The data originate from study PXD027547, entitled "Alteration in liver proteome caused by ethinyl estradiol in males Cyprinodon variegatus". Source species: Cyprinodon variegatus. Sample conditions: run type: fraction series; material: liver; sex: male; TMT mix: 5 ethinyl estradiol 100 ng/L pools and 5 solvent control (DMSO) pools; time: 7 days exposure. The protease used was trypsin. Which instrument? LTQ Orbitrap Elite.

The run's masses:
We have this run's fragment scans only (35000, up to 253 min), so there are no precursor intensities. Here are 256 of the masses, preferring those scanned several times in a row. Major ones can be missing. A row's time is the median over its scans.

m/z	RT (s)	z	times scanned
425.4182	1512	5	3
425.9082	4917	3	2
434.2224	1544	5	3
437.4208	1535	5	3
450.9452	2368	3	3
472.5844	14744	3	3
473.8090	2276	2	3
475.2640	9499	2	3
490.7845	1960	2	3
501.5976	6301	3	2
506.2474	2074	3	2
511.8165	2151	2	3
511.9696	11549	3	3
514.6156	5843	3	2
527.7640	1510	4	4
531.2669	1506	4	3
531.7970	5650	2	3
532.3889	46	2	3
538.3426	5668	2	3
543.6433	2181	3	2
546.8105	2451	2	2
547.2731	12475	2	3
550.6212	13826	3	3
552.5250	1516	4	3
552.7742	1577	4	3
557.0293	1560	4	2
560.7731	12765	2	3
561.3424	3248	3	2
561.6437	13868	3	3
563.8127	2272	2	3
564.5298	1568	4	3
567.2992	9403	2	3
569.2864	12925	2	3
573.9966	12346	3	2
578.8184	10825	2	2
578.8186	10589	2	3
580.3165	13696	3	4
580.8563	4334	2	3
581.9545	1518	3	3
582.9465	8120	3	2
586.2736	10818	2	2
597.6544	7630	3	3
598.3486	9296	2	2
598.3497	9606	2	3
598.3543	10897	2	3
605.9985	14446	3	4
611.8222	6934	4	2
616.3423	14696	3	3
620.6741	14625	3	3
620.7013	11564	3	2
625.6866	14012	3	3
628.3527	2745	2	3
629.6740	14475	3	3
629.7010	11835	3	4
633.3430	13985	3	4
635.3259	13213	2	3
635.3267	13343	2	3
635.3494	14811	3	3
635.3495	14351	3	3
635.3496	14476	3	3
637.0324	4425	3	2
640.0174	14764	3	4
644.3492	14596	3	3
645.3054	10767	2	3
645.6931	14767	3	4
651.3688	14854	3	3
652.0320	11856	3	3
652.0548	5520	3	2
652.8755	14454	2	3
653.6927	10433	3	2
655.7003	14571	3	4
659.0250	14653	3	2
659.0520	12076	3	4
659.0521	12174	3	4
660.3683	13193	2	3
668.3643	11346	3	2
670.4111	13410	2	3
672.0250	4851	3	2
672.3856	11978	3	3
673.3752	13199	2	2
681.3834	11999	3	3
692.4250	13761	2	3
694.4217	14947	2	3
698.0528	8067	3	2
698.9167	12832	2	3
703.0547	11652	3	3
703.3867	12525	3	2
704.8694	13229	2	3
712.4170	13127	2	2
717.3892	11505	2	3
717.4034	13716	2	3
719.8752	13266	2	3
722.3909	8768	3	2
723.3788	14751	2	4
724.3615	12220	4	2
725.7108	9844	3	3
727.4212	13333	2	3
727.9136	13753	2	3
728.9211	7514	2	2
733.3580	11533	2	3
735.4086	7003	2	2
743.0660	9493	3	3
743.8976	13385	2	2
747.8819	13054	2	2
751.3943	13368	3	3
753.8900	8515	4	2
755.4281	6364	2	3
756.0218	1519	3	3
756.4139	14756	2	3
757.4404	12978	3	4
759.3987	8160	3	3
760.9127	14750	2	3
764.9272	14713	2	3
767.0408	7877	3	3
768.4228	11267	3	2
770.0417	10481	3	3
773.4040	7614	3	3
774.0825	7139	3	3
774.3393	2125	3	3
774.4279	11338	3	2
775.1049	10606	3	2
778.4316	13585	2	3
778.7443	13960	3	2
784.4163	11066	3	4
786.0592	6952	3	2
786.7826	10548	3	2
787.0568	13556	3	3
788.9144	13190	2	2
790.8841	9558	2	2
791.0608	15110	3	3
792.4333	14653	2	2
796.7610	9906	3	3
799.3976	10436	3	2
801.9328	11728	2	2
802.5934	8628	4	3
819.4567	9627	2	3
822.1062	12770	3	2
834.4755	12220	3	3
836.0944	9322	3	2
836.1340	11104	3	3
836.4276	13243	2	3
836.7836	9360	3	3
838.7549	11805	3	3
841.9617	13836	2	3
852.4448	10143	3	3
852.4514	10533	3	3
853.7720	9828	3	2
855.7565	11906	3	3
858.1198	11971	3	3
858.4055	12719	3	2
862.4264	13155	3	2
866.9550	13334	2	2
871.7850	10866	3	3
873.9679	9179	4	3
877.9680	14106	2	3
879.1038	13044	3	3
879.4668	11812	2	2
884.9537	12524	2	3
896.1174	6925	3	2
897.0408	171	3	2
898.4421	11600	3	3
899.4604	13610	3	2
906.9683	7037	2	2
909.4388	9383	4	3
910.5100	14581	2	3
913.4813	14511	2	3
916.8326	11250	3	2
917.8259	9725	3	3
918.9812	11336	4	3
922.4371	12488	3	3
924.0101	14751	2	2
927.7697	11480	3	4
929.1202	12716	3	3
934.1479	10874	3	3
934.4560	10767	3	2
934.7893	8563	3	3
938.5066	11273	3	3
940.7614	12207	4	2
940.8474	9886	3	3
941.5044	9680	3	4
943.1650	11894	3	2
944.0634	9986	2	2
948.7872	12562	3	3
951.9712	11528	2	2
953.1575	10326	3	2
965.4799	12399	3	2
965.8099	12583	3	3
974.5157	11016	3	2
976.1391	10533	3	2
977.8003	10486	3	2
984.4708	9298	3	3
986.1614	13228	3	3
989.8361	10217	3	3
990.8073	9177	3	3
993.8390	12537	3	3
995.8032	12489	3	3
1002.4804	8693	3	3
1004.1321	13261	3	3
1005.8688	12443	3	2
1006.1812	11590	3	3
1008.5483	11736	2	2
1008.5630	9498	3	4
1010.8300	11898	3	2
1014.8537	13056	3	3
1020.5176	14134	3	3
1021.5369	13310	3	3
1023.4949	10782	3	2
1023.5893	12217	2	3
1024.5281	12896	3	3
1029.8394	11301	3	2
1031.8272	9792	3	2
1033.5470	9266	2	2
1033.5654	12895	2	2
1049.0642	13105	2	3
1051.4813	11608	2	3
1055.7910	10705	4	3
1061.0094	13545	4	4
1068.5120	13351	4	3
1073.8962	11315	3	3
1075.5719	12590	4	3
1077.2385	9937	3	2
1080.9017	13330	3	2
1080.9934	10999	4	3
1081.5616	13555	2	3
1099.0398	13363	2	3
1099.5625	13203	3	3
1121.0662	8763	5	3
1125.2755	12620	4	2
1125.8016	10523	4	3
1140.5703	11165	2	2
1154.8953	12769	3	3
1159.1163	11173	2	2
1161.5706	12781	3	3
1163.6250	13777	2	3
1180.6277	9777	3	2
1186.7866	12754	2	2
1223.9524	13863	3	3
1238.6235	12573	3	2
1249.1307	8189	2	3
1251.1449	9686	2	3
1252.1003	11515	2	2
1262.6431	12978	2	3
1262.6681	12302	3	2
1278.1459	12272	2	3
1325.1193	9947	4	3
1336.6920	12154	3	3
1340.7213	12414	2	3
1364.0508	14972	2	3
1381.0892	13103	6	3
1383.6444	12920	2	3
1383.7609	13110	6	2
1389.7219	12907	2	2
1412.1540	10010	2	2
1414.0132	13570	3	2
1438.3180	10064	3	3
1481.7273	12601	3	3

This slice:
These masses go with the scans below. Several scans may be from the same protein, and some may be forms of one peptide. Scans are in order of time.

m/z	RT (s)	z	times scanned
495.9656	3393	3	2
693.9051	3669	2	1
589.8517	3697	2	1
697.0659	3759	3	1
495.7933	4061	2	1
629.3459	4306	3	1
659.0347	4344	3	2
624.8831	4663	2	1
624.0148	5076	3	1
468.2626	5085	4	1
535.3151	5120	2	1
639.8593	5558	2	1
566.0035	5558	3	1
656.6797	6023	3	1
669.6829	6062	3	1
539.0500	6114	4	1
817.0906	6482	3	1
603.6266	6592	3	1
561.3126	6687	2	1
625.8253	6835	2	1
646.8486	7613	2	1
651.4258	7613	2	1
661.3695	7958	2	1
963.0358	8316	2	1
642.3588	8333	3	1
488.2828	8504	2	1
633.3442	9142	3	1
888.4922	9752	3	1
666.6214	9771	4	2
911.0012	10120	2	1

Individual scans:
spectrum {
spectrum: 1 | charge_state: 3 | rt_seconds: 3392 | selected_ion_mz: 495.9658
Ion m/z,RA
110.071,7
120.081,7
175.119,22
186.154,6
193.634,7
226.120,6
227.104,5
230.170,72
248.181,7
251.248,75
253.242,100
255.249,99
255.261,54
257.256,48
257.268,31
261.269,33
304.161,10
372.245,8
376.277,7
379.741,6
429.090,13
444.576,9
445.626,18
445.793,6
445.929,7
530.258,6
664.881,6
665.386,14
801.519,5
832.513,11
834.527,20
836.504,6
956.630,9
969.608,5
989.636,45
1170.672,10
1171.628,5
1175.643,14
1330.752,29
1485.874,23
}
Likeliest peptide: [+229.1629]-AASAPTRTLGRR, about even
Protein: TIAM Rac1 associated GEF 1b (A0A3Q2FPL7), if the peptide is right
Fragment matches: 175.119 (y1) | 230.170 (whole tag) | 372.245 (b2) | 379.741 (y6++) | 1485.874 (precursor)

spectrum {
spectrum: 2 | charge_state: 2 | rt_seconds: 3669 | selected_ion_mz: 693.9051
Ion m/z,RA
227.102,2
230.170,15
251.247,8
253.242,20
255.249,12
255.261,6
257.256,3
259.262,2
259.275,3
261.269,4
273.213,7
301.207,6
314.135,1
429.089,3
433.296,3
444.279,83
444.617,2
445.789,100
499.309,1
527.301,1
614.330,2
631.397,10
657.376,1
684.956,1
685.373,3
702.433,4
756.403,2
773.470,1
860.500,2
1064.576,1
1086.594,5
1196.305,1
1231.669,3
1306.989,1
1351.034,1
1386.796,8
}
Likeliest peptide: [+229.1629]-APESAAPTGK[+229.1629], highly likely
Protein: RNA helicase (DDX39A, A0A3Q2CL12)
Fragment matches: 230.170 (whole tag) | 273.213 (a1) | 301.207 (b1) | 433.296 (y2) | 499.309 (a3) | 527.301 (b3) | 614.330 (b4) | 631.397 (y4) | 657.376 (a5) | 685.373 (b5) | 702.433 (y5) | 756.403 (b6) | 773.470 (y6) | 860.500 (y7) | 1086.594 (y9) | 1386.796 (precursor)

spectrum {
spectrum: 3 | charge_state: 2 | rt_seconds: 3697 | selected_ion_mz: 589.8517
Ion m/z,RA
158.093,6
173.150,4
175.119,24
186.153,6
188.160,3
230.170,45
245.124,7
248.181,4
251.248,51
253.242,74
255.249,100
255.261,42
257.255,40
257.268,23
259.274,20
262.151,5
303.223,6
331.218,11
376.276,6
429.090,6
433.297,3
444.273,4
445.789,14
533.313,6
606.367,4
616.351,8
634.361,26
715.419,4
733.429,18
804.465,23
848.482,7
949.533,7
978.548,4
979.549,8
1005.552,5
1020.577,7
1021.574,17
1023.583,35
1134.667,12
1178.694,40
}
Likeliest peptide: [+229.1629]-TTTTVAISR, almost certain
Protein: Diphosphomevalonate decarboxylase (A0A3Q2DE61)
Fragment matches: 158.093 (y1-NH3) | 175.119 (y1) | 230.170 (whole tag) | 245.124 (y2-NH3) | 262.151 (y2) | 303.223 (a1) | 331.218 (b1) | 533.313 (b3) | 606.367 (a4) | 616.351 (b4-H2O) | 634.361 (b4) | 715.419 (b5-H2O) | 733.429 (b5) | 804.465 (b6) | 848.482 (y8) | 1178.694 (precursor)

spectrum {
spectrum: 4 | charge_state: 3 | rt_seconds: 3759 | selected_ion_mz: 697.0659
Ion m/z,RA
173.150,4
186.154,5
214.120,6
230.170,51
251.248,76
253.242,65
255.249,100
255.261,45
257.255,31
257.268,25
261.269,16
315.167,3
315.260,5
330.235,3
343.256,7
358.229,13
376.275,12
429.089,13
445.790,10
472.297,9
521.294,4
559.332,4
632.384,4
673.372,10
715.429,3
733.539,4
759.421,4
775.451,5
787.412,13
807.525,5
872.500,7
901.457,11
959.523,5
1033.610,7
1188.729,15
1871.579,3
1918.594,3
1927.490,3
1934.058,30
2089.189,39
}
Likeliest peptide: [+229.1629]-LESNNNPETQK[+229.1629]K[+229.1629], highly likely
Protein: Protein kinase C and casein kinase substrate in neurons 2 (A0A3Q2GI53)
Fragment matches: 230.170 (whole tag) | 315.260 (a1) | 343.256 (b1) | 376.275 (y1) | 472.297 (b2) | 559.332 (b3) | 673.372 (b4) | 733.539 (y2) | 759.421 (a5) | 787.412 (b5) | 901.457 (b6) | 1188.729 (y6) | 2089.189 (precursor)

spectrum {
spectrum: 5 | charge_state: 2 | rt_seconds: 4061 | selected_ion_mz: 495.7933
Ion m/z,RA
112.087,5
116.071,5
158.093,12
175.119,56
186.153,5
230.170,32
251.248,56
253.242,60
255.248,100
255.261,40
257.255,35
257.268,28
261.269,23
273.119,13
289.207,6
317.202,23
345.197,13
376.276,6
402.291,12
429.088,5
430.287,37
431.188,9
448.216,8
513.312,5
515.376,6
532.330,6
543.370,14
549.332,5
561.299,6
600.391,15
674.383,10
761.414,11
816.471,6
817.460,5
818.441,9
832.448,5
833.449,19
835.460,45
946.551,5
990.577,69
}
Likeliest peptide: [+229.1629]-SLIGTDR, highly likely
Protein: Proteasome 26S subunit, non-ATPase 11 (A0A3Q2FWU3)
Fragment matches: 112.087 (Imm-R-NH3) | 158.093 (y1-NH3) | 175.119 (y1) | 230.170 (whole tag) | 273.119 (y2-NH3) | 289.207 (a1) | 317.202 (b1) | 402.291 (a2) | 430.287 (b2) | 431.188 (y4-NH3) | 448.216 (y4) | 515.376 (a3) | 543.370 (b3) | 561.299 (y5) | 600.391 (b4) | 674.383 (y6) | 816.471 (b6) | 990.577 (precursor)

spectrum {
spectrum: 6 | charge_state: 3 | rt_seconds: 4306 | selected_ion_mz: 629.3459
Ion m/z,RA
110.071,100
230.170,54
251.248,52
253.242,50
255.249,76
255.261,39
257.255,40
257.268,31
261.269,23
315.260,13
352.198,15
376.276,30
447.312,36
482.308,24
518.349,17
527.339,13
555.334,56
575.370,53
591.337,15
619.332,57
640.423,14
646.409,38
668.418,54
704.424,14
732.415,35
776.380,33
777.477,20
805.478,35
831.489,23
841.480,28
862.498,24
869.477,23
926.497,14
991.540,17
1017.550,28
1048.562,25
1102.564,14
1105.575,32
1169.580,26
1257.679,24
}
Likeliest peptide: [+229.1629]-LM[+15.9949]ELHGEGGAAGAAK[+229.1629], almost certain
Protein: Small ribosomal subunit protein eS1 (RPS3A, A0A3Q2DBU0)
Fragment matches: 110.071 (Imm-H) | 230.170 (whole tag) | 315.260 (a1) | 376.276 (y1) | 447.312 (y2) | 518.349 (y3) | 555.334 (b3-CH4SO) | 575.370 (y4) | 591.337 (a3) | 619.332 (b3) | 646.409 (y5) | 668.418 (b4-CH4SO) | 704.424 (a4) | 732.415 (b4) | 805.478 (b5-CH4SO) | 831.489 (y8) | 841.480 (a5) | 862.498 (b6-CH4SO) | 869.477 (b5) | 926.497 (b6) | 991.540 (b7-CH4SO) | 1017.550 (y10) | 1048.562 (b8-CH4SO) | 1169.580 (b9)

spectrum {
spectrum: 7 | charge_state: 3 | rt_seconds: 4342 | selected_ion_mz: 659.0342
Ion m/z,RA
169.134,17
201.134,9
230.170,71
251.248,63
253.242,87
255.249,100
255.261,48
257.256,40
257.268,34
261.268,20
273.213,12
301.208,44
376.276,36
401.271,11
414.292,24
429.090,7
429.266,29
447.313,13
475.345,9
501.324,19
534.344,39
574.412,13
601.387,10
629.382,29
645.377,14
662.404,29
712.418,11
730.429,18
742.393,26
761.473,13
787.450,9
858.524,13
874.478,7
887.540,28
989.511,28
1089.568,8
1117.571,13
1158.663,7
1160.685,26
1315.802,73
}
Likeliest peptide: [+229.1629]-AISQTGSDQPVQSAK[+229.1629], almost certain
Protein: Protein kinase C and casein kinase substrate in neurons 2 (A0A3Q2GI53)
Fragment matches: 230.170 (whole tag) | 273.213 (a1) | 301.208 (b1) | 376.276 (y1) | 414.292 (b2) | 447.313 (y2) | 501.324 (b3) | 534.344 (y3) | 601.387 (a4) | 629.382 (b4) | 645.377 (y4-NH3) | 662.404 (y4) | 712.418 (b5-H2O) | 730.429 (b5) | 761.473 (y5) | 787.450 (b6) | 858.524 (y6) | 874.478 (b7) | 989.511 (b8) | 1089.568 (a9) | 1117.571 (b9)

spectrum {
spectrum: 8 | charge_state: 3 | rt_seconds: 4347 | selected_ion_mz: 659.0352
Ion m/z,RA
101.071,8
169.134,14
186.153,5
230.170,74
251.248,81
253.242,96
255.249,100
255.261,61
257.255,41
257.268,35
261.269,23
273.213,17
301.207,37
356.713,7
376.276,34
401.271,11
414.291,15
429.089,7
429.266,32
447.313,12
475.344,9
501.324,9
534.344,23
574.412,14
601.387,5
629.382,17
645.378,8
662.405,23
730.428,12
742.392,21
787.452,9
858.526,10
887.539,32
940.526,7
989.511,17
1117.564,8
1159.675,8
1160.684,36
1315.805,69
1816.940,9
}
Same precursor as scan 7 and at about the same time. The peaks in common include scan 7's b6, b8, b9, y1, y2, y3, y4 and y6.
Likeliest peptide: [+229.1629]-AISQTGSDQPVQSAK[+229.1629], almost certain
Protein: Protein kinase C and casein kinase substrate in neurons 2 (A0A3Q2GI53)
Fragment matches: 101.071 (Imm-Q) | 230.170 (whole tag) | 273.213 (a1) | 301.207 (b1) | 376.276 (y1) | 414.291 (b2) | 447.313 (y2) | 501.324 (b3) | 534.344 (y3) | 601.387 (a4) | 629.382 (b4) | 645.378 (y4-NH3) | 662.405 (y4) | 730.428 (b5) | 787.452 (b6) | 858.526 (y6) | 989.511 (b8) | 1117.564 (b9)

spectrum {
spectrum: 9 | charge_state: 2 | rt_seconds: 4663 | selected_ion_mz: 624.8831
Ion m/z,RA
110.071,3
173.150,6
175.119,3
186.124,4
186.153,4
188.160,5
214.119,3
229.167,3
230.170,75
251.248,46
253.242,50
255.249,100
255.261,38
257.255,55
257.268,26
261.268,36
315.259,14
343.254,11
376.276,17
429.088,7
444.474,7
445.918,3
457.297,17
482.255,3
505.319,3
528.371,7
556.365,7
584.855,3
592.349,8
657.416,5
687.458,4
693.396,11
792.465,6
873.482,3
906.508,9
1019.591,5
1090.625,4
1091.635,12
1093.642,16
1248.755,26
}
Likeliest peptide: [+229.1629]-INVTSEK[+229.1629], almost certain
Protein: Large ribosomal subunit protein eL22 (A0A3Q2GKV8)
Fragment matches: 230.170 (whole tag) | 315.259 (a1) | 343.254 (b1) | 376.276 (y1) | 457.297 (b2) | 505.319 (y2) | 528.371 (a3) | 556.365 (b3) | 592.349 (y3) | 657.416 (b4) | 693.396 (y4) | 792.465 (y5) | 873.482 (b6) | 906.508 (y6) | 1248.755 (precursor)

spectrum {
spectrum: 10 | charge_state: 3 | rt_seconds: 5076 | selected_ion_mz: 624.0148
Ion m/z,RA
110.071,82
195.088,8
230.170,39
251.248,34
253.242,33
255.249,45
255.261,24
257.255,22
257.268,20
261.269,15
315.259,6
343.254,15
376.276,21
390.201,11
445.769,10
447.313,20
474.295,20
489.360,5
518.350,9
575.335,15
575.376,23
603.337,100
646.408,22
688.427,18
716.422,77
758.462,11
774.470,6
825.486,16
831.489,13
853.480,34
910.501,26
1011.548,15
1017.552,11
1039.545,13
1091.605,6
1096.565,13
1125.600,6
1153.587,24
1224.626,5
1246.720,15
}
Compared with scan 6, the neutral mass is about 15.99 Da lighter. Recurring here: that scan's y1, y2, y3, y4, y5, y8 and y10. Shifted by that mass: that scan's b3 to 603.337, b4 to 716.422, b5 to 853.480, b6 to 910.501, b9 to 1153.587.
Likeliest peptide: [+229.1629]-LMELHGEGGAAGAAK[+229.1629], almost certain
Protein: Small ribosomal subunit protein eS1 (RPS3A, A0A3Q2DBU0)
Fragment matches: 110.071 (Imm-H) | 195.088 (int HG) | 230.170 (whole tag) | 315.259 (a1) | 343.254 (b1) | 376.276 (y1) | 447.313 (y2) | 474.295 (b2) | 518.350 (y3) | 575.376 (y4) | 603.337 (b3) | 646.408 (y5) | 688.427 (a4) | 716.422 (b4) | 774.470 (y7) | 825.486 (a5) | 831.489 (y8) | 853.480 (b5) | 910.501 (b6) | 1011.548 (a7) | 1017.552 (y10) | 1039.545 (b7) | 1096.565 (b8) | 1125.600 (a9) | 1153.587 (b9) | 1224.626 (b10)

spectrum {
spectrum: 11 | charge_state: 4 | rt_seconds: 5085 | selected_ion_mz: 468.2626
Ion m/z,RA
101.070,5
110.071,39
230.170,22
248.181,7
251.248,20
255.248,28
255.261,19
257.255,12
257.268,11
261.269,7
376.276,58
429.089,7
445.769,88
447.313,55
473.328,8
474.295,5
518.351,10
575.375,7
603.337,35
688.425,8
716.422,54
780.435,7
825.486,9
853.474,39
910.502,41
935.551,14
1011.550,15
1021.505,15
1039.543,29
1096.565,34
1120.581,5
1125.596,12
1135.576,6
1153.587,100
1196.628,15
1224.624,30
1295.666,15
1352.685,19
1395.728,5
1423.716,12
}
The same neutral mass as scan 10, at another charge and at about the same time. Recurring here: that scan's b7, b8, b9, b10, y1, y2, y3 and y4.
Likeliest peptide: [+229.1629]-LMELHGEGGAAGAAK[+229.1629], almost certain
Protein: Small ribosomal subunit protein eS1 (RPS3A, A0A3Q2DBU0)
Fragment matches: 110.071 (Imm-H) | 230.170 (whole tag) | 376.276 (y1) | 447.313 (y2) | 474.295 (b2) | 518.351 (y3) | 575.375 (y4) | 603.337 (b3) | 688.425 (a4) | 716.422 (b4) | 825.486 (a5) | 853.474 (b5) | 910.502 (b6) | 1011.550 (a7) | 1039.543 (b7) | 1096.565 (b8) | 1125.596 (a9) | 1135.576 (b9-H2O) | 1153.587 (b9) | 1196.628 (a10) | 1224.624 (b10) | 1295.666 (b11) | 1352.685 (b12) | 1395.728 (a13) | 1423.716 (b13)

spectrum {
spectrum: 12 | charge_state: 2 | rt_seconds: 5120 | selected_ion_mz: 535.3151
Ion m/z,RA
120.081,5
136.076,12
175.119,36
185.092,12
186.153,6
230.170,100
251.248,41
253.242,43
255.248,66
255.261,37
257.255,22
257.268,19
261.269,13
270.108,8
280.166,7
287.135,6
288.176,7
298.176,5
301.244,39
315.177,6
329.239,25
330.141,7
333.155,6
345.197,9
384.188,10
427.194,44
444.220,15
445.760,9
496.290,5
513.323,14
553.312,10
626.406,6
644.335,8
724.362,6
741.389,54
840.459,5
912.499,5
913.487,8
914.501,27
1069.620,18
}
Likeliest peptide: [+229.1629]-VPSLPGDR, almost certain
Protein: Zgc:152830 (A0A3Q2CDE8)
Fragment matches: 175.119 (y1) | 230.170 (whole tag) | 270.108 (int PGD) | 280.166 (int PSL-H2O) | 298.176 (int PSL) | 301.244 (a1) | 329.239 (b1) | 330.141 (y3-NH3) | 427.194 (y4-NH3) | 444.220 (y4) | 513.323 (b3) | 626.406 (b4) | 644.335 (y6) | 724.362 (y7-NH3) | 741.389 (y7) | 1069.620 (precursor)

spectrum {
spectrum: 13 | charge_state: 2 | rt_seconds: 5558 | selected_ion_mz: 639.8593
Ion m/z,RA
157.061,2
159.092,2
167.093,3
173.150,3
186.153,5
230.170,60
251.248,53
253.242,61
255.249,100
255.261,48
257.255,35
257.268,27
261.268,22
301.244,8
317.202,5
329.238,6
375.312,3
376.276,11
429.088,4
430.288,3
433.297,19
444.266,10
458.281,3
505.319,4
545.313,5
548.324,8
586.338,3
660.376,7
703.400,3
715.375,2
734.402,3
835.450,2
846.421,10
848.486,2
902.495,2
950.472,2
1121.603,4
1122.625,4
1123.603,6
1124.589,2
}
Likeliest peptide: [+229.1629]-VDTWN[+0.9840]GK[+229.1629], almost certain
Protein: Scavenger receptor class B, member 2c (A0A3Q2CKP0)
Fragment matches: 159.092 (Imm-W) | 230.170 (whole tag) | 301.244 (a1) | 329.238 (b1) | 376.276 (y1) | 433.297 (y2) | 444.266 (b2) | 545.313 (b3) | 548.324 (y3) | 734.402 (y4) | 835.450 (y5) | 846.421 (b5) | 950.472 (y6)

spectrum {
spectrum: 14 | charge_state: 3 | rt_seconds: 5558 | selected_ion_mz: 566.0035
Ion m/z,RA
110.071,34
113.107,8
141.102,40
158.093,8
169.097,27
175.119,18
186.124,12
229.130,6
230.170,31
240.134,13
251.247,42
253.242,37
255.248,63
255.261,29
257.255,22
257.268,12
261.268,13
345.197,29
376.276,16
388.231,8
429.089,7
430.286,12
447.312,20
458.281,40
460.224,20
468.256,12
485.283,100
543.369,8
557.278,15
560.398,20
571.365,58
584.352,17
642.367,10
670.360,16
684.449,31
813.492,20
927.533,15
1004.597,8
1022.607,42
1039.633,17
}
Likeliest peptide: [+229.1629]-DDPIINTHLAK[+229.1629] selected as M+1, almost certain
Protein: a variant or close relative of Proteasome 26S subunit, non-ATPase 11 (A0A3Q2FWU3)
Fragment matches: 110.071 (Imm-H) | 230.170 (whole tag) | 345.197 (b1) | 376.276 (y1) | 430.286 (y2-NH3) | 447.312 (y2) | 460.224 (b2) | 543.369 (y3-NH3) | 557.278 (b3) | 560.398 (y3) | 642.367 (a4) | 670.360 (b4)

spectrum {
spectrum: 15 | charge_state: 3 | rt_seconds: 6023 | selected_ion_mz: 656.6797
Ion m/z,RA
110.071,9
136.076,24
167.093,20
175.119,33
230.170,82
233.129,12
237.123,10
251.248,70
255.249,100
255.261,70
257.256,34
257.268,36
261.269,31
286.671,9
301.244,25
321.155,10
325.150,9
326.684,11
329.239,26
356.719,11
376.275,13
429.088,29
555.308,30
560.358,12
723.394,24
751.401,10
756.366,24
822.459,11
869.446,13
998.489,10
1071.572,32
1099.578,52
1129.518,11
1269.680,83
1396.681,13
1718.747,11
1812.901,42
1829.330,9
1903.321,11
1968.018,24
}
Likeliest peptide: [+229.1629]-GERPAVMEIGPYTYR, almost certain
Protein: Scavenger receptor class B, member 2c (A0A3Q2CKP0)
Fragment matches: 136.076 (Imm-Y) | 175.119 (y1) | 230.170 (whole tag) | 286.671 (b3++) | 321.155 (y2-NH3) | 326.684 (b4-NH3++) | 555.308 (b3-NH3) | 723.394 (b5-NH3) | 756.366 (y6) | 822.459 (b6-NH3) | 869.446 (y7) | 998.489 (y8) | 1071.572 (a8) | 1099.578 (b8) | 1129.518 (y9) | 1269.680 (b10) | 1396.681 (y12) | 1968.018 (precursor)

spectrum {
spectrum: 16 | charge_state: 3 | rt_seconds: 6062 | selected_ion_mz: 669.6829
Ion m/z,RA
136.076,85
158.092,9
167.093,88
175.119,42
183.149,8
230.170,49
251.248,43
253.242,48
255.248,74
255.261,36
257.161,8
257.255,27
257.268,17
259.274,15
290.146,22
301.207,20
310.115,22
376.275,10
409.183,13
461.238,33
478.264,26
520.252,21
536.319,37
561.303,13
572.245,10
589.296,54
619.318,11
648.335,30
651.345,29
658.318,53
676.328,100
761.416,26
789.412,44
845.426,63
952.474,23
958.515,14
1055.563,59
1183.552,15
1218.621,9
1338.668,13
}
Likeliest peptide: [+229.1629]-AC[+57.0215]QSIYPLH[+57.0215]DVYVR, highly likely
Protein: Small ribosomal subunit protein eS1 (RPS3A, A0A3Q2DBU0)
Fragment matches: 136.076 (Imm-Y) | 158.092 (y1-NH3) | 175.119 (y1) | 230.170 (whole tag) | 257.161 (y2-NH3) | 301.207 (b1) | 310.115 (int H[+57.0215]D) | 409.183 (int H[+57.0215]DV) | 461.238 (b2) | 520.252 (int PLH[+57.0215]D) | 536.319 (y4) | 561.303 (a3) | 572.245 (int H[+57.0215]DVY) | 589.296 (b3) | 619.318 (int PLH[+57.0215]DV) | 648.335 (a4) | 651.345 (y5) | 658.318 (b4-H2O) | 676.328 (b4) | 761.416 (a5) | 789.412 (b5) | 845.426 (y6) | 952.474 (b6) | 958.515 (y7) | 1055.563 (y8) | 1218.621 (y9)

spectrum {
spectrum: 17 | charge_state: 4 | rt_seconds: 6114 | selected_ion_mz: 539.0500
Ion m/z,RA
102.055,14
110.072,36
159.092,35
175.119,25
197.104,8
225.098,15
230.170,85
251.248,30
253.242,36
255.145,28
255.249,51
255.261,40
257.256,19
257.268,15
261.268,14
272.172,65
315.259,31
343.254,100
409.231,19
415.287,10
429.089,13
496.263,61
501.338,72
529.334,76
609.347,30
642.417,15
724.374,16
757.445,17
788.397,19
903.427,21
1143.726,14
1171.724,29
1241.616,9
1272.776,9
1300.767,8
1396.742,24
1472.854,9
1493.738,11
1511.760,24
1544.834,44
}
Likeliest peptide: [+229.1629]-LWLN[+0.9840]GK[+229.1629]EEDISHPR, almost certain
Protein: Diphosphomevalonate decarboxylase (A0A3Q2DE61)
Fragment matches: 102.055 (Imm-E) | 110.072 (Imm-H) | 159.092 (Imm-W) | 175.119 (y1) | 197.104 (int SH-CO) | 225.098 (int SH) | 230.170 (whole tag) | 255.145 (y2-NH3) | 272.172 (y2) | 315.259 (a1) | 343.254 (b1) | 409.231 (y3) | 415.287 (int GK[+229.1629]) | 496.263 (y4) | 501.338 (a2) | 529.334 (b2) | 609.347 (y5) | 642.417 (b3) | 724.374 (y6) | 757.445 (b4) | 1143.726 (a6) | 1171.724 (b6) | 1272.776 (a7) | 1300.767 (b7) | 1396.742 (y10) | 1511.760 (y11) | 1544.834 (b9)

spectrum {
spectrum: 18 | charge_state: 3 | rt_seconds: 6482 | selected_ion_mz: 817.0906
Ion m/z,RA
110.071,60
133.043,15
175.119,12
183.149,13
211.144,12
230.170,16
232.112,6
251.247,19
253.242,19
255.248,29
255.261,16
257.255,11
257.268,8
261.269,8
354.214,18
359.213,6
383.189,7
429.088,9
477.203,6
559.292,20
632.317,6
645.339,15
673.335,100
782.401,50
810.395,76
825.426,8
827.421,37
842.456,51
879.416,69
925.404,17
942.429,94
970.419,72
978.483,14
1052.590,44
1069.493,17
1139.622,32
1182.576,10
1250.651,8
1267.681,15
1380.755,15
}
Likeliest peptide: [+229.1629]-EAENHC[+57.0215]VLQSPIPITC[+57.0215]PVR, almost certain
Protein: Palmitoyl-protein thioesterase ABHD10, mitochondrial (A0A3Q2DA43)
Fragment matches: 110.071 (Imm-H) | 133.043 (Imm-C(cam)) | 175.119 (y1) | 183.149 (int PI-CO) | 211.144 (int PI) | 230.170 (whole tag) | 354.214 (y3-NH3) | 359.213 (b1) | 477.203 (b6-NH3++) | 559.292 (b3) | 632.317 (y5) | 645.339 (a4) | 673.335 (b4) | 782.401 (a5) | 810.395 (b5) | 825.426 (y7-NH3) | 842.456 (y7) | 942.429 (a6) | 970.419 (b6) | 1052.590 (y9) | 1069.493 (b7) | 1139.622 (y10) | 1182.576 (b8) | 1250.651 (y11-NH3) | 1267.681 (y11) | 1380.755 (y12)

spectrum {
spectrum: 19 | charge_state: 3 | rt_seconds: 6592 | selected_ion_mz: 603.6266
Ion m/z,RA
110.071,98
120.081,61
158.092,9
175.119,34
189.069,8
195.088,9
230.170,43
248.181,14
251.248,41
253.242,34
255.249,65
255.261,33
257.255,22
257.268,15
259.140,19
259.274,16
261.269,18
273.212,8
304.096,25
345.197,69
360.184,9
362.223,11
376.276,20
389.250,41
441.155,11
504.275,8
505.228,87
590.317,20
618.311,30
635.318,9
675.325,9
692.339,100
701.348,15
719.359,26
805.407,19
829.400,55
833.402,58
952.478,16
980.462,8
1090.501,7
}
Likeliest peptide: [+229.1629]-N[+0.9840]C[+57.0215]LTNFHGMDLTR, almost certain
Protein: Small ribosomal subunit protein eS1 (RPS3A, A0A3Q2DBU0)
Fragment matches: 110.071 (Imm-H) | 120.081 (Imm-F) | 158.092 (y1-NH3) | 175.119 (y1) | 189.069 (int GM) | 195.088 (int HG) | 230.170 (whole tag) | 259.140 (y2-NH3) | 304.096 (int GMD) | 345.197 (b1) | 389.250 (y3) | 441.155 (int HGMD) | 504.275 (y4) | 505.228 (b2) | 590.317 (a3) | 618.311 (b3) | 635.318 (y5) | 692.339 (y6) | 701.348 (b4-H2O) | 719.359 (b4) | 805.407 (a5) | 829.400 (y7) | 833.402 (b5) | 952.478 (a6) | 980.462 (b6) | 1090.501 (y9)

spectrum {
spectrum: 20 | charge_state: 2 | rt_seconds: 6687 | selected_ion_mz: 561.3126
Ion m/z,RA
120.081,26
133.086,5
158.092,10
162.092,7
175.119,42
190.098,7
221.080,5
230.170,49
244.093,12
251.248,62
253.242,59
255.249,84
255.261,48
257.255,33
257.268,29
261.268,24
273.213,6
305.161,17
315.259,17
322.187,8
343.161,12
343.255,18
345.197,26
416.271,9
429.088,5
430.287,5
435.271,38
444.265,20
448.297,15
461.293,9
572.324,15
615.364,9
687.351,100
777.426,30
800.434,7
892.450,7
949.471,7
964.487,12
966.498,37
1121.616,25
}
Likeliest peptide: [+229.1629]-DVQDIFR, almost certain
Protein: RNA helicase (DDX39A, A0A3Q2CL12)
Fragment matches: 120.081 (Imm-F) | 158.092 (y1-NH3) | 175.119 (y1) | 230.170 (whole tag) | 305.161 (y2-NH3) | 322.187 (y2) | 343.161 (int VQD) | 345.197 (b1) | 416.271 (a2) | 435.271 (y3) | 444.265 (b2) | 572.324 (b3) | 687.351 (b4) | 777.426 (y6) | 800.434 (b5) | 1121.616 (precursor)

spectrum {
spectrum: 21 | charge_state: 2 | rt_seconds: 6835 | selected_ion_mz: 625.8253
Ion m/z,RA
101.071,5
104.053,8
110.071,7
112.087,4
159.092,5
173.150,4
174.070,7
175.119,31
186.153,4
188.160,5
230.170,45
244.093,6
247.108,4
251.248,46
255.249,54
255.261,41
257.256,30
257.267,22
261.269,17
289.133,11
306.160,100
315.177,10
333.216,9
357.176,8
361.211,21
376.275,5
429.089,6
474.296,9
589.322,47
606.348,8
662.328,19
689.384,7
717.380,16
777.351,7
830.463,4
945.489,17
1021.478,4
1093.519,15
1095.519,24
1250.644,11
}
Likeliest peptide: [+229.1629]-MLDQLDMR, almost certain
Protein: RNA helicase (DDX39A, A0A3Q2CL12)
Fragment matches: 101.071 (Imm-Q) | 104.053 (Imm-M) | 112.087 (Imm-R-NH3) | 175.119 (y1) | 230.170 (whole tag) | 244.093 (int DQ) | 289.133 (y2-NH3) | 306.160 (y2) | 333.216 (a1) | 357.176 (int LDQ) | 361.211 (b1) | 474.296 (b2) | 589.322 (b3) | 662.328 (y5) | 689.384 (a4) | 717.380 (b4) | 777.351 (y6) | 830.463 (b5) | 945.489 (b6) | 1250.644 (precursor)

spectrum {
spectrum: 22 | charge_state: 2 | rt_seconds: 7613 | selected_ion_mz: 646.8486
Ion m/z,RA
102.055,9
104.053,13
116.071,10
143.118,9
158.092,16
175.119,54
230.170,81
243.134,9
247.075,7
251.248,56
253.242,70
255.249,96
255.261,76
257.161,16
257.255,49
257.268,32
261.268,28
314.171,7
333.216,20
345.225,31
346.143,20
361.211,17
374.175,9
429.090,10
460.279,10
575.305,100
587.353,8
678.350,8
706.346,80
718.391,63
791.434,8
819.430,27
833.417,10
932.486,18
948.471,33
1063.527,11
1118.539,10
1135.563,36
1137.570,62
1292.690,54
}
Likeliest peptide: [+229.1629]-MVDMIEAVR, almost certain
Protein: Diphosphomevalonate decarboxylase (A0A3Q2DE61)
Fragment matches: 102.055 (Imm-E) | 104.053 (Imm-M) | 158.092 (y1-NH3) | 175.119 (y1) | 230.170 (whole tag) | 243.134 (int IE) | 247.075 (int DM) | 257.161 (y2-NH3) | 314.171 (int IEA) | 333.216 (a1) | 345.225 (y3) | 346.143 (int VDM) | 361.211 (b1) | 374.175 (int MIE) | 460.279 (b2) | 575.305 (b3) | 587.353 (y5) | 678.350 (a4) | 706.346 (b4) | 718.391 (y6) | 791.434 (a5) | 819.430 (b5) | 833.417 (y7) | 932.486 (y8) | 948.471 (b6) | 1292.690 (precursor)

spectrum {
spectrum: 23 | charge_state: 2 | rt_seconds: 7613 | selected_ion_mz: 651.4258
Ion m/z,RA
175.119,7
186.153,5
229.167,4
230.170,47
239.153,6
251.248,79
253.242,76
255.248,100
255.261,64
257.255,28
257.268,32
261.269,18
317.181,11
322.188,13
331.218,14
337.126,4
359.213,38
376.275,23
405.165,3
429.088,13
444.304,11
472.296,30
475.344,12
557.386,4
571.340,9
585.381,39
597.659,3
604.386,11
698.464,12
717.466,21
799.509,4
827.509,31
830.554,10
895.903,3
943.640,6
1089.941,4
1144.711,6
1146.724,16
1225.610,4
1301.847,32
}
Likeliest peptide: [+229.1629]-ELLLEVK[+229.1629], almost certain
Protein: Protein kinase C and casein kinase substrate in neurons 2 (A0A3Q2GI53)
Fragment matches: 230.170 (whole tag) | 331.218 (a1) | 359.213 (b1) | 376.275 (y1) | 444.304 (a2) | 472.296 (b2) | 475.344 (y2) | 557.386 (a3) | 585.381 (b3) | 604.386 (y3) | 698.464 (b4) | 717.466 (y4) | 799.509 (a5) | 827.509 (b5) | 830.554 (y5) | 943.640 (y6) | 1301.847 (precursor)

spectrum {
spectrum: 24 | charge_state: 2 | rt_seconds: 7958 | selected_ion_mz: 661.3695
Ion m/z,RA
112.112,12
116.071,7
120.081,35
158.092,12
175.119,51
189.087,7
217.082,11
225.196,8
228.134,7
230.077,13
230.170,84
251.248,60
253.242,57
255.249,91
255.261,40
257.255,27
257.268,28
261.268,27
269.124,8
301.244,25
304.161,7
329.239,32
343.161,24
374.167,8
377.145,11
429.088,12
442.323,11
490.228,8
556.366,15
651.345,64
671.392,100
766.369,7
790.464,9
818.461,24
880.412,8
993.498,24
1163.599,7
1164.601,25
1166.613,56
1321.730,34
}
Likeliest peptide: [+229.1629]-VLNDFLSER, almost certain
Protein: Elongation factor 1-beta (A0A3Q2EGB0)
Fragment matches: 120.081 (Imm-F) | 158.092 (y1-NH3) | 175.119 (y1) | 230.170 (whole tag) | 301.244 (a1) | 304.161 (y2) | 329.239 (b1) | 343.161 (int LND) | 374.167 (y3-NH3) | 377.145 (int NDF) | 442.323 (b2) | 490.228 (int LNDF) | 556.366 (b3) | 651.345 (y5) | 671.392 (b4) | 766.369 (y6) | 790.464 (a5) | 818.461 (b5) | 880.412 (y7) | 993.498 (y8) | 1321.730 (precursor)

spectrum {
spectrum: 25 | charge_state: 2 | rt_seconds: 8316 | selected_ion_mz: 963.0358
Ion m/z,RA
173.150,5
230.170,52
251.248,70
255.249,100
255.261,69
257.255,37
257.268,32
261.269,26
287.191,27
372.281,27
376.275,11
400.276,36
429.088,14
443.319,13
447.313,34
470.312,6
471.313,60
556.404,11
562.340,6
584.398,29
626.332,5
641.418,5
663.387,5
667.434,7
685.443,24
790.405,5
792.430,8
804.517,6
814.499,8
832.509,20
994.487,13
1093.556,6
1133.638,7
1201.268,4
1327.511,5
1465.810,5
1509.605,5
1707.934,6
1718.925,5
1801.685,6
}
Likeliest peptide: [+229.1629]-GLAITFVSDETDAK[+229.1629], almost certain
Protein: RNA helicase (DDX39A, A0A3Q2CL12)
Fragment matches: 230.170 (whole tag) | 287.191 (b1) | 372.281 (a2) | 376.275 (y1) | 400.276 (b2) | 443.319 (a3) | 447.313 (y2) | 471.313 (b3) | 556.404 (a4) | 562.340 (y3) | 584.398 (b4) | 663.387 (y4) | 667.434 (b5-H2O) | 685.443 (b5) | 792.430 (y5) | 804.517 (a6) | 814.499 (b6-H2O) | 832.509 (b6) | 994.487 (y7) | 1093.556 (y8) | 1133.638 (b9)

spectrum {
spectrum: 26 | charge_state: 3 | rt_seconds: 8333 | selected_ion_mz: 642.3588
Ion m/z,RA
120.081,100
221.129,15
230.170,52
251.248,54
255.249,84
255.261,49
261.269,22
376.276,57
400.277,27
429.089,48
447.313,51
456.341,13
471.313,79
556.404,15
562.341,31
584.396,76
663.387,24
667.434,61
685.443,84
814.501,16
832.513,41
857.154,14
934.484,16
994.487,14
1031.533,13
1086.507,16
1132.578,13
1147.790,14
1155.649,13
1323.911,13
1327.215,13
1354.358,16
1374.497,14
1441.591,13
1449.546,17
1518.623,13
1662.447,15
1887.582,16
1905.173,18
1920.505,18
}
Same neutral mass as scan 25, at another charge and at about the same time. The peaks in common include that scan's b4, b5, b6, y1, y2, y3, y4 and y7.
Likeliest peptide: [+229.1629]-GLAITFVSDETDAK[+229.1629], almost certain
Protein: RNA helicase (DDX39A, A0A3Q2CL12)
Fragment matches: 120.081 (Imm-F) | 230.170 (whole tag) | 376.276 (y1) | 400.277 (b2) | 447.313 (y2) | 471.313 (b3) | 556.404 (a4) | 562.341 (y3) | 584.396 (b4) | 663.387 (y4) | 667.434 (b5-H2O) | 685.443 (b5) | 814.501 (b6-H2O) | 832.513 (b6) | 994.487 (y7)

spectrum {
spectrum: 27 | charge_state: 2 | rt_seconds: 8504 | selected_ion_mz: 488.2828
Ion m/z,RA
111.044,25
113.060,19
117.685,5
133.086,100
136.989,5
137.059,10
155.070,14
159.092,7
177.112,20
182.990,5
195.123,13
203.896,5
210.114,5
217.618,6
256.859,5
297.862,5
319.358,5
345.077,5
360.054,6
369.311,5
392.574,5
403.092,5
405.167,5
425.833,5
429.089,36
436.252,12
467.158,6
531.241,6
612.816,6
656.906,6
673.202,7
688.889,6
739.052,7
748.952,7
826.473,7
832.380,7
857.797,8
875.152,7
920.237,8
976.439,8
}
Likeliest peptide: no confident match

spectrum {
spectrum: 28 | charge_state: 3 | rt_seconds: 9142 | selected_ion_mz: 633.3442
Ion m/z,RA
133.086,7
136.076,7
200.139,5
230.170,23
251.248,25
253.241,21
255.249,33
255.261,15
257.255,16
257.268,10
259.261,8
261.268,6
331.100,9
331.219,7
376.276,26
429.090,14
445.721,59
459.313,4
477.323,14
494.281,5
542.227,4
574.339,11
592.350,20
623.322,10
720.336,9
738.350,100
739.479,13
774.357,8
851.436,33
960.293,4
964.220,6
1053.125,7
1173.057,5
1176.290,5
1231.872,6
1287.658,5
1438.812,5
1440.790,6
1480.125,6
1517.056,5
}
Likeliest peptide: [+229.1629]-TYEDLLDNLDTK[+229.1629], almost certain
Protein: Sulfurtransferase (A0A3Q2GHI2)
Fragment matches: 136.076 (Imm-Y) | 230.170 (whole tag) | 331.219 (b1) | 376.276 (y1) | 459.313 (y2-H2O) | 477.323 (y2) | 494.281 (b2) | 574.339 (y3-H2O) | 592.350 (y3) | 623.322 (b3) | 720.336 (b4-H2O) | 738.350 (b4) | 851.436 (b5)

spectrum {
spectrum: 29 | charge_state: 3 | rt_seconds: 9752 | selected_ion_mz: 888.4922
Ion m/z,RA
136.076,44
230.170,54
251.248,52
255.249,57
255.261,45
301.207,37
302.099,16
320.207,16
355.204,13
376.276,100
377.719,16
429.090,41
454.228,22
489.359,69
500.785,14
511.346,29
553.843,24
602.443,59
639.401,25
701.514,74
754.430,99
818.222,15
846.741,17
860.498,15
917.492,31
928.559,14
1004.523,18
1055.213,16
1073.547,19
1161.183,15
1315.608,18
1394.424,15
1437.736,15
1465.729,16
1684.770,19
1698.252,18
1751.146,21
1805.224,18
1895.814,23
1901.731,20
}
Likeliest peptide: [+229.1629]-APLQDYSSVDSGLGDEVVLIK[+229.1629], almost certain
Protein: Zgc:152830 (A0A3Q2CDE8)
Fragment matches: 136.076 (Imm-Y) | 230.170 (whole tag) | 301.207 (b1) | 302.099 (int GDE) | 376.276 (y1) | 454.228 (int PLQD) | 489.359 (y2) | 511.346 (b3) | 602.443 (y3) | 639.401 (b4) | 701.514 (y4) | 754.430 (b5) | 917.492 (b6) | 1004.523 (b7) | 1073.547 (b8-H2O)

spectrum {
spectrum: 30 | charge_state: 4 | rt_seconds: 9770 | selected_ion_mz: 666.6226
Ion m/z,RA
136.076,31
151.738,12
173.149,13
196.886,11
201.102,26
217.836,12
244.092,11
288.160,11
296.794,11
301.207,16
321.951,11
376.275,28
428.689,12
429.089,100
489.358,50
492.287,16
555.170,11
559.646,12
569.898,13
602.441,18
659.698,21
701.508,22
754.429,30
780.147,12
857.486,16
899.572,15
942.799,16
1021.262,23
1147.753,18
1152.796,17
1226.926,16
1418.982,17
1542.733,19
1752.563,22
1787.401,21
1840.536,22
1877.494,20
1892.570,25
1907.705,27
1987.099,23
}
Same neutral mass as scan 29, in a different charge state and at about the same time. Recurring here: scan 29's b1, b5, y1, y2, y3 and y4.
Likeliest peptide: [+229.1629]-APLQDYSSVDSGLGDEVVLIK[+229.1629], highly likely
Protein: Zgc:152830 (A0A3Q2CDE8)
Fragment matches: 136.076 (Imm-Y) | 301.207 (b1) | 376.275 (y1) | 489.358 (y2) | 602.441 (y3) | 701.508 (y4) | 754.429 (b5)

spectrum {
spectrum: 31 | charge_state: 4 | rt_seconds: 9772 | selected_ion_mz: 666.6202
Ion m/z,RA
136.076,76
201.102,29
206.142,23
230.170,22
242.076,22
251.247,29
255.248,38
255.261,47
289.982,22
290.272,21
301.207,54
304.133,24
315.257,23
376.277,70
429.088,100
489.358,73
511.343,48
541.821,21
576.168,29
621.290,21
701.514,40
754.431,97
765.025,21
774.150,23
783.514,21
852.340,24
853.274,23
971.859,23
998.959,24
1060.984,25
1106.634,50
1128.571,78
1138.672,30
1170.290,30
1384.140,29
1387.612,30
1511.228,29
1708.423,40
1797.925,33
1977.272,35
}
The same neutral mass as scan 29, at another charge and at about the same time. Recurring here: scan 29's b1, b3, b5, y1, y2 and y4.
Likeliest peptide: [+229.1629]-APLQDYSSVDSGLGDEVVLIK[+229.1629], highly likely
Protein: Zgc:152830 (A0A3Q2CDE8)
Fragment matches: 136.076 (Imm-Y) | 230.170 (whole tag) | 301.207 (b1) | 376.277 (y1) | 489.358 (y2) | 511.343 (b3) | 701.514 (y4) | 754.431 (b5)

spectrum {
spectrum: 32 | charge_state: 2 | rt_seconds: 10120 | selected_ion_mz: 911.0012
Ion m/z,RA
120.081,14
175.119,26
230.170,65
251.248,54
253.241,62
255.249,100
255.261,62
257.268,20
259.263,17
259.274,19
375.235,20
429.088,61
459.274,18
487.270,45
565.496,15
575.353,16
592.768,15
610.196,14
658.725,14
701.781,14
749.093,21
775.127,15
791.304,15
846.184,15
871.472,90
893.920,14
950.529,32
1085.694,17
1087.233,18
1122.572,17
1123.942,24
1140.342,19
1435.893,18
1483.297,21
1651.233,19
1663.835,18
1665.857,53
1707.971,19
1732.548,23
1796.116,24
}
Likeliest peptide: [+229.1629]-AGEVLGDVFEISSIR, more likely than not
Protein: Zgc:152830 (A0A3Q2CDE8), if the peptide is right
Fragment matches: 120.081 (Imm-F) | 175.119 (y1) | 230.170 (whole tag) | 375.235 (y3) | 459.274 (a3) | 487.270 (b3) | 575.353 (y5) | 871.472 (b7) | 950.529 (y8) | 1122.572 (y10)

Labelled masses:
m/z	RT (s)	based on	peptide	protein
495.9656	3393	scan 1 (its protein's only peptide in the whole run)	[+229.1629]-AASAPTRTLGRR (uncertain)	TIAM Rac1 associated GEF 1b (A0A3Q2FPL7), if the peptide is right (rests on one peptide)
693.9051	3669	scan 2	[+229.1629]-APESAAPTGK[+229.1629]	DDX39A
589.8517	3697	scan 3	[+229.1629]-TTTTVAISR	Diphosphomevalonate decarboxylase (A0A3Q2DE61)
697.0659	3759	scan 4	[+229.1629]-LESNNNPETQK[+229.1629]K[+229.1629]	Protein kinase C and casein kinase substrate in neurons 2 (A0A3Q2GI53)
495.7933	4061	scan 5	[+229.1629]-SLIGTDR	Proteasome 26S subunit, non-ATPase 11 (A0A3Q2FWU3)
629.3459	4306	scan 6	[+229.1629]-LM[+15.9949]ELHGEGGAAGAAK[+229.1629]	RPS3A
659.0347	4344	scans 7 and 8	[+229.1629]-AISQTGSDQPVQSAK[+229.1629]	Protein kinase C and casein kinase substrate in neurons 2 (A0A3Q2GI53)
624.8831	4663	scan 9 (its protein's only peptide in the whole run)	[+229.1629]-INVTSEK[+229.1629]	Large ribosomal subunit protein eL22 (A0A3Q2GKV8) (rests on one peptide)
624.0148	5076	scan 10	[+229.1629]-LMELHGEGGAAGAAK[+229.1629]	RPS3A
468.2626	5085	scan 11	[+229.1629]-LMELHGEGGAAGAAK[+229.1629]	RPS3A
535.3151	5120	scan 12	[+229.1629]-VPSLPGDR	Zgc:152830 (A0A3Q2CDE8)
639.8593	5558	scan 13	[+229.1629]-VDTWN[+0.9840]GK[+229.1629]	Scavenger receptor class B, member 2c (A0A3Q2CKP0)
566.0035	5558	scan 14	[+229.1629]-DDPIINTHLAK[+229.1629] selected as M+1	a variant or close relative of Proteasome 26S subunit, non-ATPase 11 (A0A3Q2FWU3)
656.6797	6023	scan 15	[+229.1629]-GERPAVMEIGPYTYR	Scavenger receptor class B, member 2c (A0A3Q2CKP0)
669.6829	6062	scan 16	[+229.1629]-AC[+57.0215]QSIYPLH[+57.0215]DVYVR	RPS3A
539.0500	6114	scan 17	[+229.1629]-LWLN[+0.9840]GK[+229.1629]EEDISHPR	Diphosphomevalonate decarboxylase (A0A3Q2DE61)
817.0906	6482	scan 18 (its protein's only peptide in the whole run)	[+229.1629]-EAENHC[+57.0215]VLQSPIPITC[+57.0215]PVR	Palmitoyl-protein thioesterase ABHD10, mitochondrial (A0A3Q2DA43) (rests on one peptide)
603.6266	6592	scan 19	[+229.1629]-N[+0.9840]C[+57.0215]LTNFHGMDLTR	RPS3A
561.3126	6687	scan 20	[+229.1629]-DVQDIFR	DDX39A
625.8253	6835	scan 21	[+229.1629]-MLDQLDMR	DDX39A
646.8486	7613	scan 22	[+229.1629]-MVDMIEAVR	Diphosphomevalonate decarboxylase (A0A3Q2DE61)
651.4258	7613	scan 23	[+229.1629]-ELLLEVK[+229.1629]	Protein kinase C and casein kinase substrate in neurons 2 (A0A3Q2GI53)
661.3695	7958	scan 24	[+229.1629]-VLNDFLSER	Elongation factor 1-beta (A0A3Q2EGB0)
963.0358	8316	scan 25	[+229.1629]-GLAITFVSDETDAK[+229.1629]	DDX39A
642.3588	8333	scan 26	[+229.1629]-GLAITFVSDETDAK[+229.1629]	DDX39A
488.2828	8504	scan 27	unknown	-
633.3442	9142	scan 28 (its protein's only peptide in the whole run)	[+229.1629]-TYEDLLDNLDTK[+229.1629]	Sulfurtransferase (A0A3Q2GHI2) (rests on one peptide)
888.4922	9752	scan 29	[+229.1629]-APLQDYSSVDSGLGDEVVLIK[+229.1629]	Zgc:152830 (A0A3Q2CDE8)
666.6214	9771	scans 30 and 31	[+229.1629]-APLQDYSSVDSGLGDEVVLIK[+229.1629]	Zgc:152830 (A0A3Q2CDE8)
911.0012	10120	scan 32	[+229.1629]-AGEVLGDVFEISSIR (uncertain)	Zgc:152830 (A0A3Q2CDE8), if the peptide is right

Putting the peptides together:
- Scans 2, 20, 21, 25 and 26: 4 peptides of RNA helicase (DDX39A, A0A3Q2CL12). These scans cover residues 21-30, 199-206, 208-214 and 383-396 of its 426 residues.
- Scans 3, 17 and 22: 3 peptides of Diphosphomevalonate decarboxylase (A0A3Q2DE61). These scans cover residues 52-60, 67-80 and 240-248 of its 403 residues.
- Scans 4, 7, 8 and 23: 3 peptides of Protein kinase C and casein kinase substrate in neurons 2 (A0A3Q2GI53). These scans cover residues 177-188, 245-251 and 342-356 of its 457 residues.
- Scans 5 and 14: 2 peptides of Proteasome 26S subunit, non-ATPase 11 (A0A3Q2FWU3) or of its close relatives.
- Scans 6, 10, 11, 16 and 19: 3 peptides of Small ribosomal subunit protein eS1 (RPS3A, A0A3Q2DBU0). These scans cover residues 95-107, 200-213 and 228-242 of its 266 residues.
- Scans 12, 29, 30 and 31: 2 peptides of Zgc:152830 (A0A3Q2CDE8). These scans cover residues 41-69 of its 517 residues. Scan 32 may belong here too.
- Scans 13 and 15: 2 peptides of Scavenger receptor class B, member 2c (A0A3Q2CKP0). These scans cover residues 80-94 and 230-236 of its 481 residues.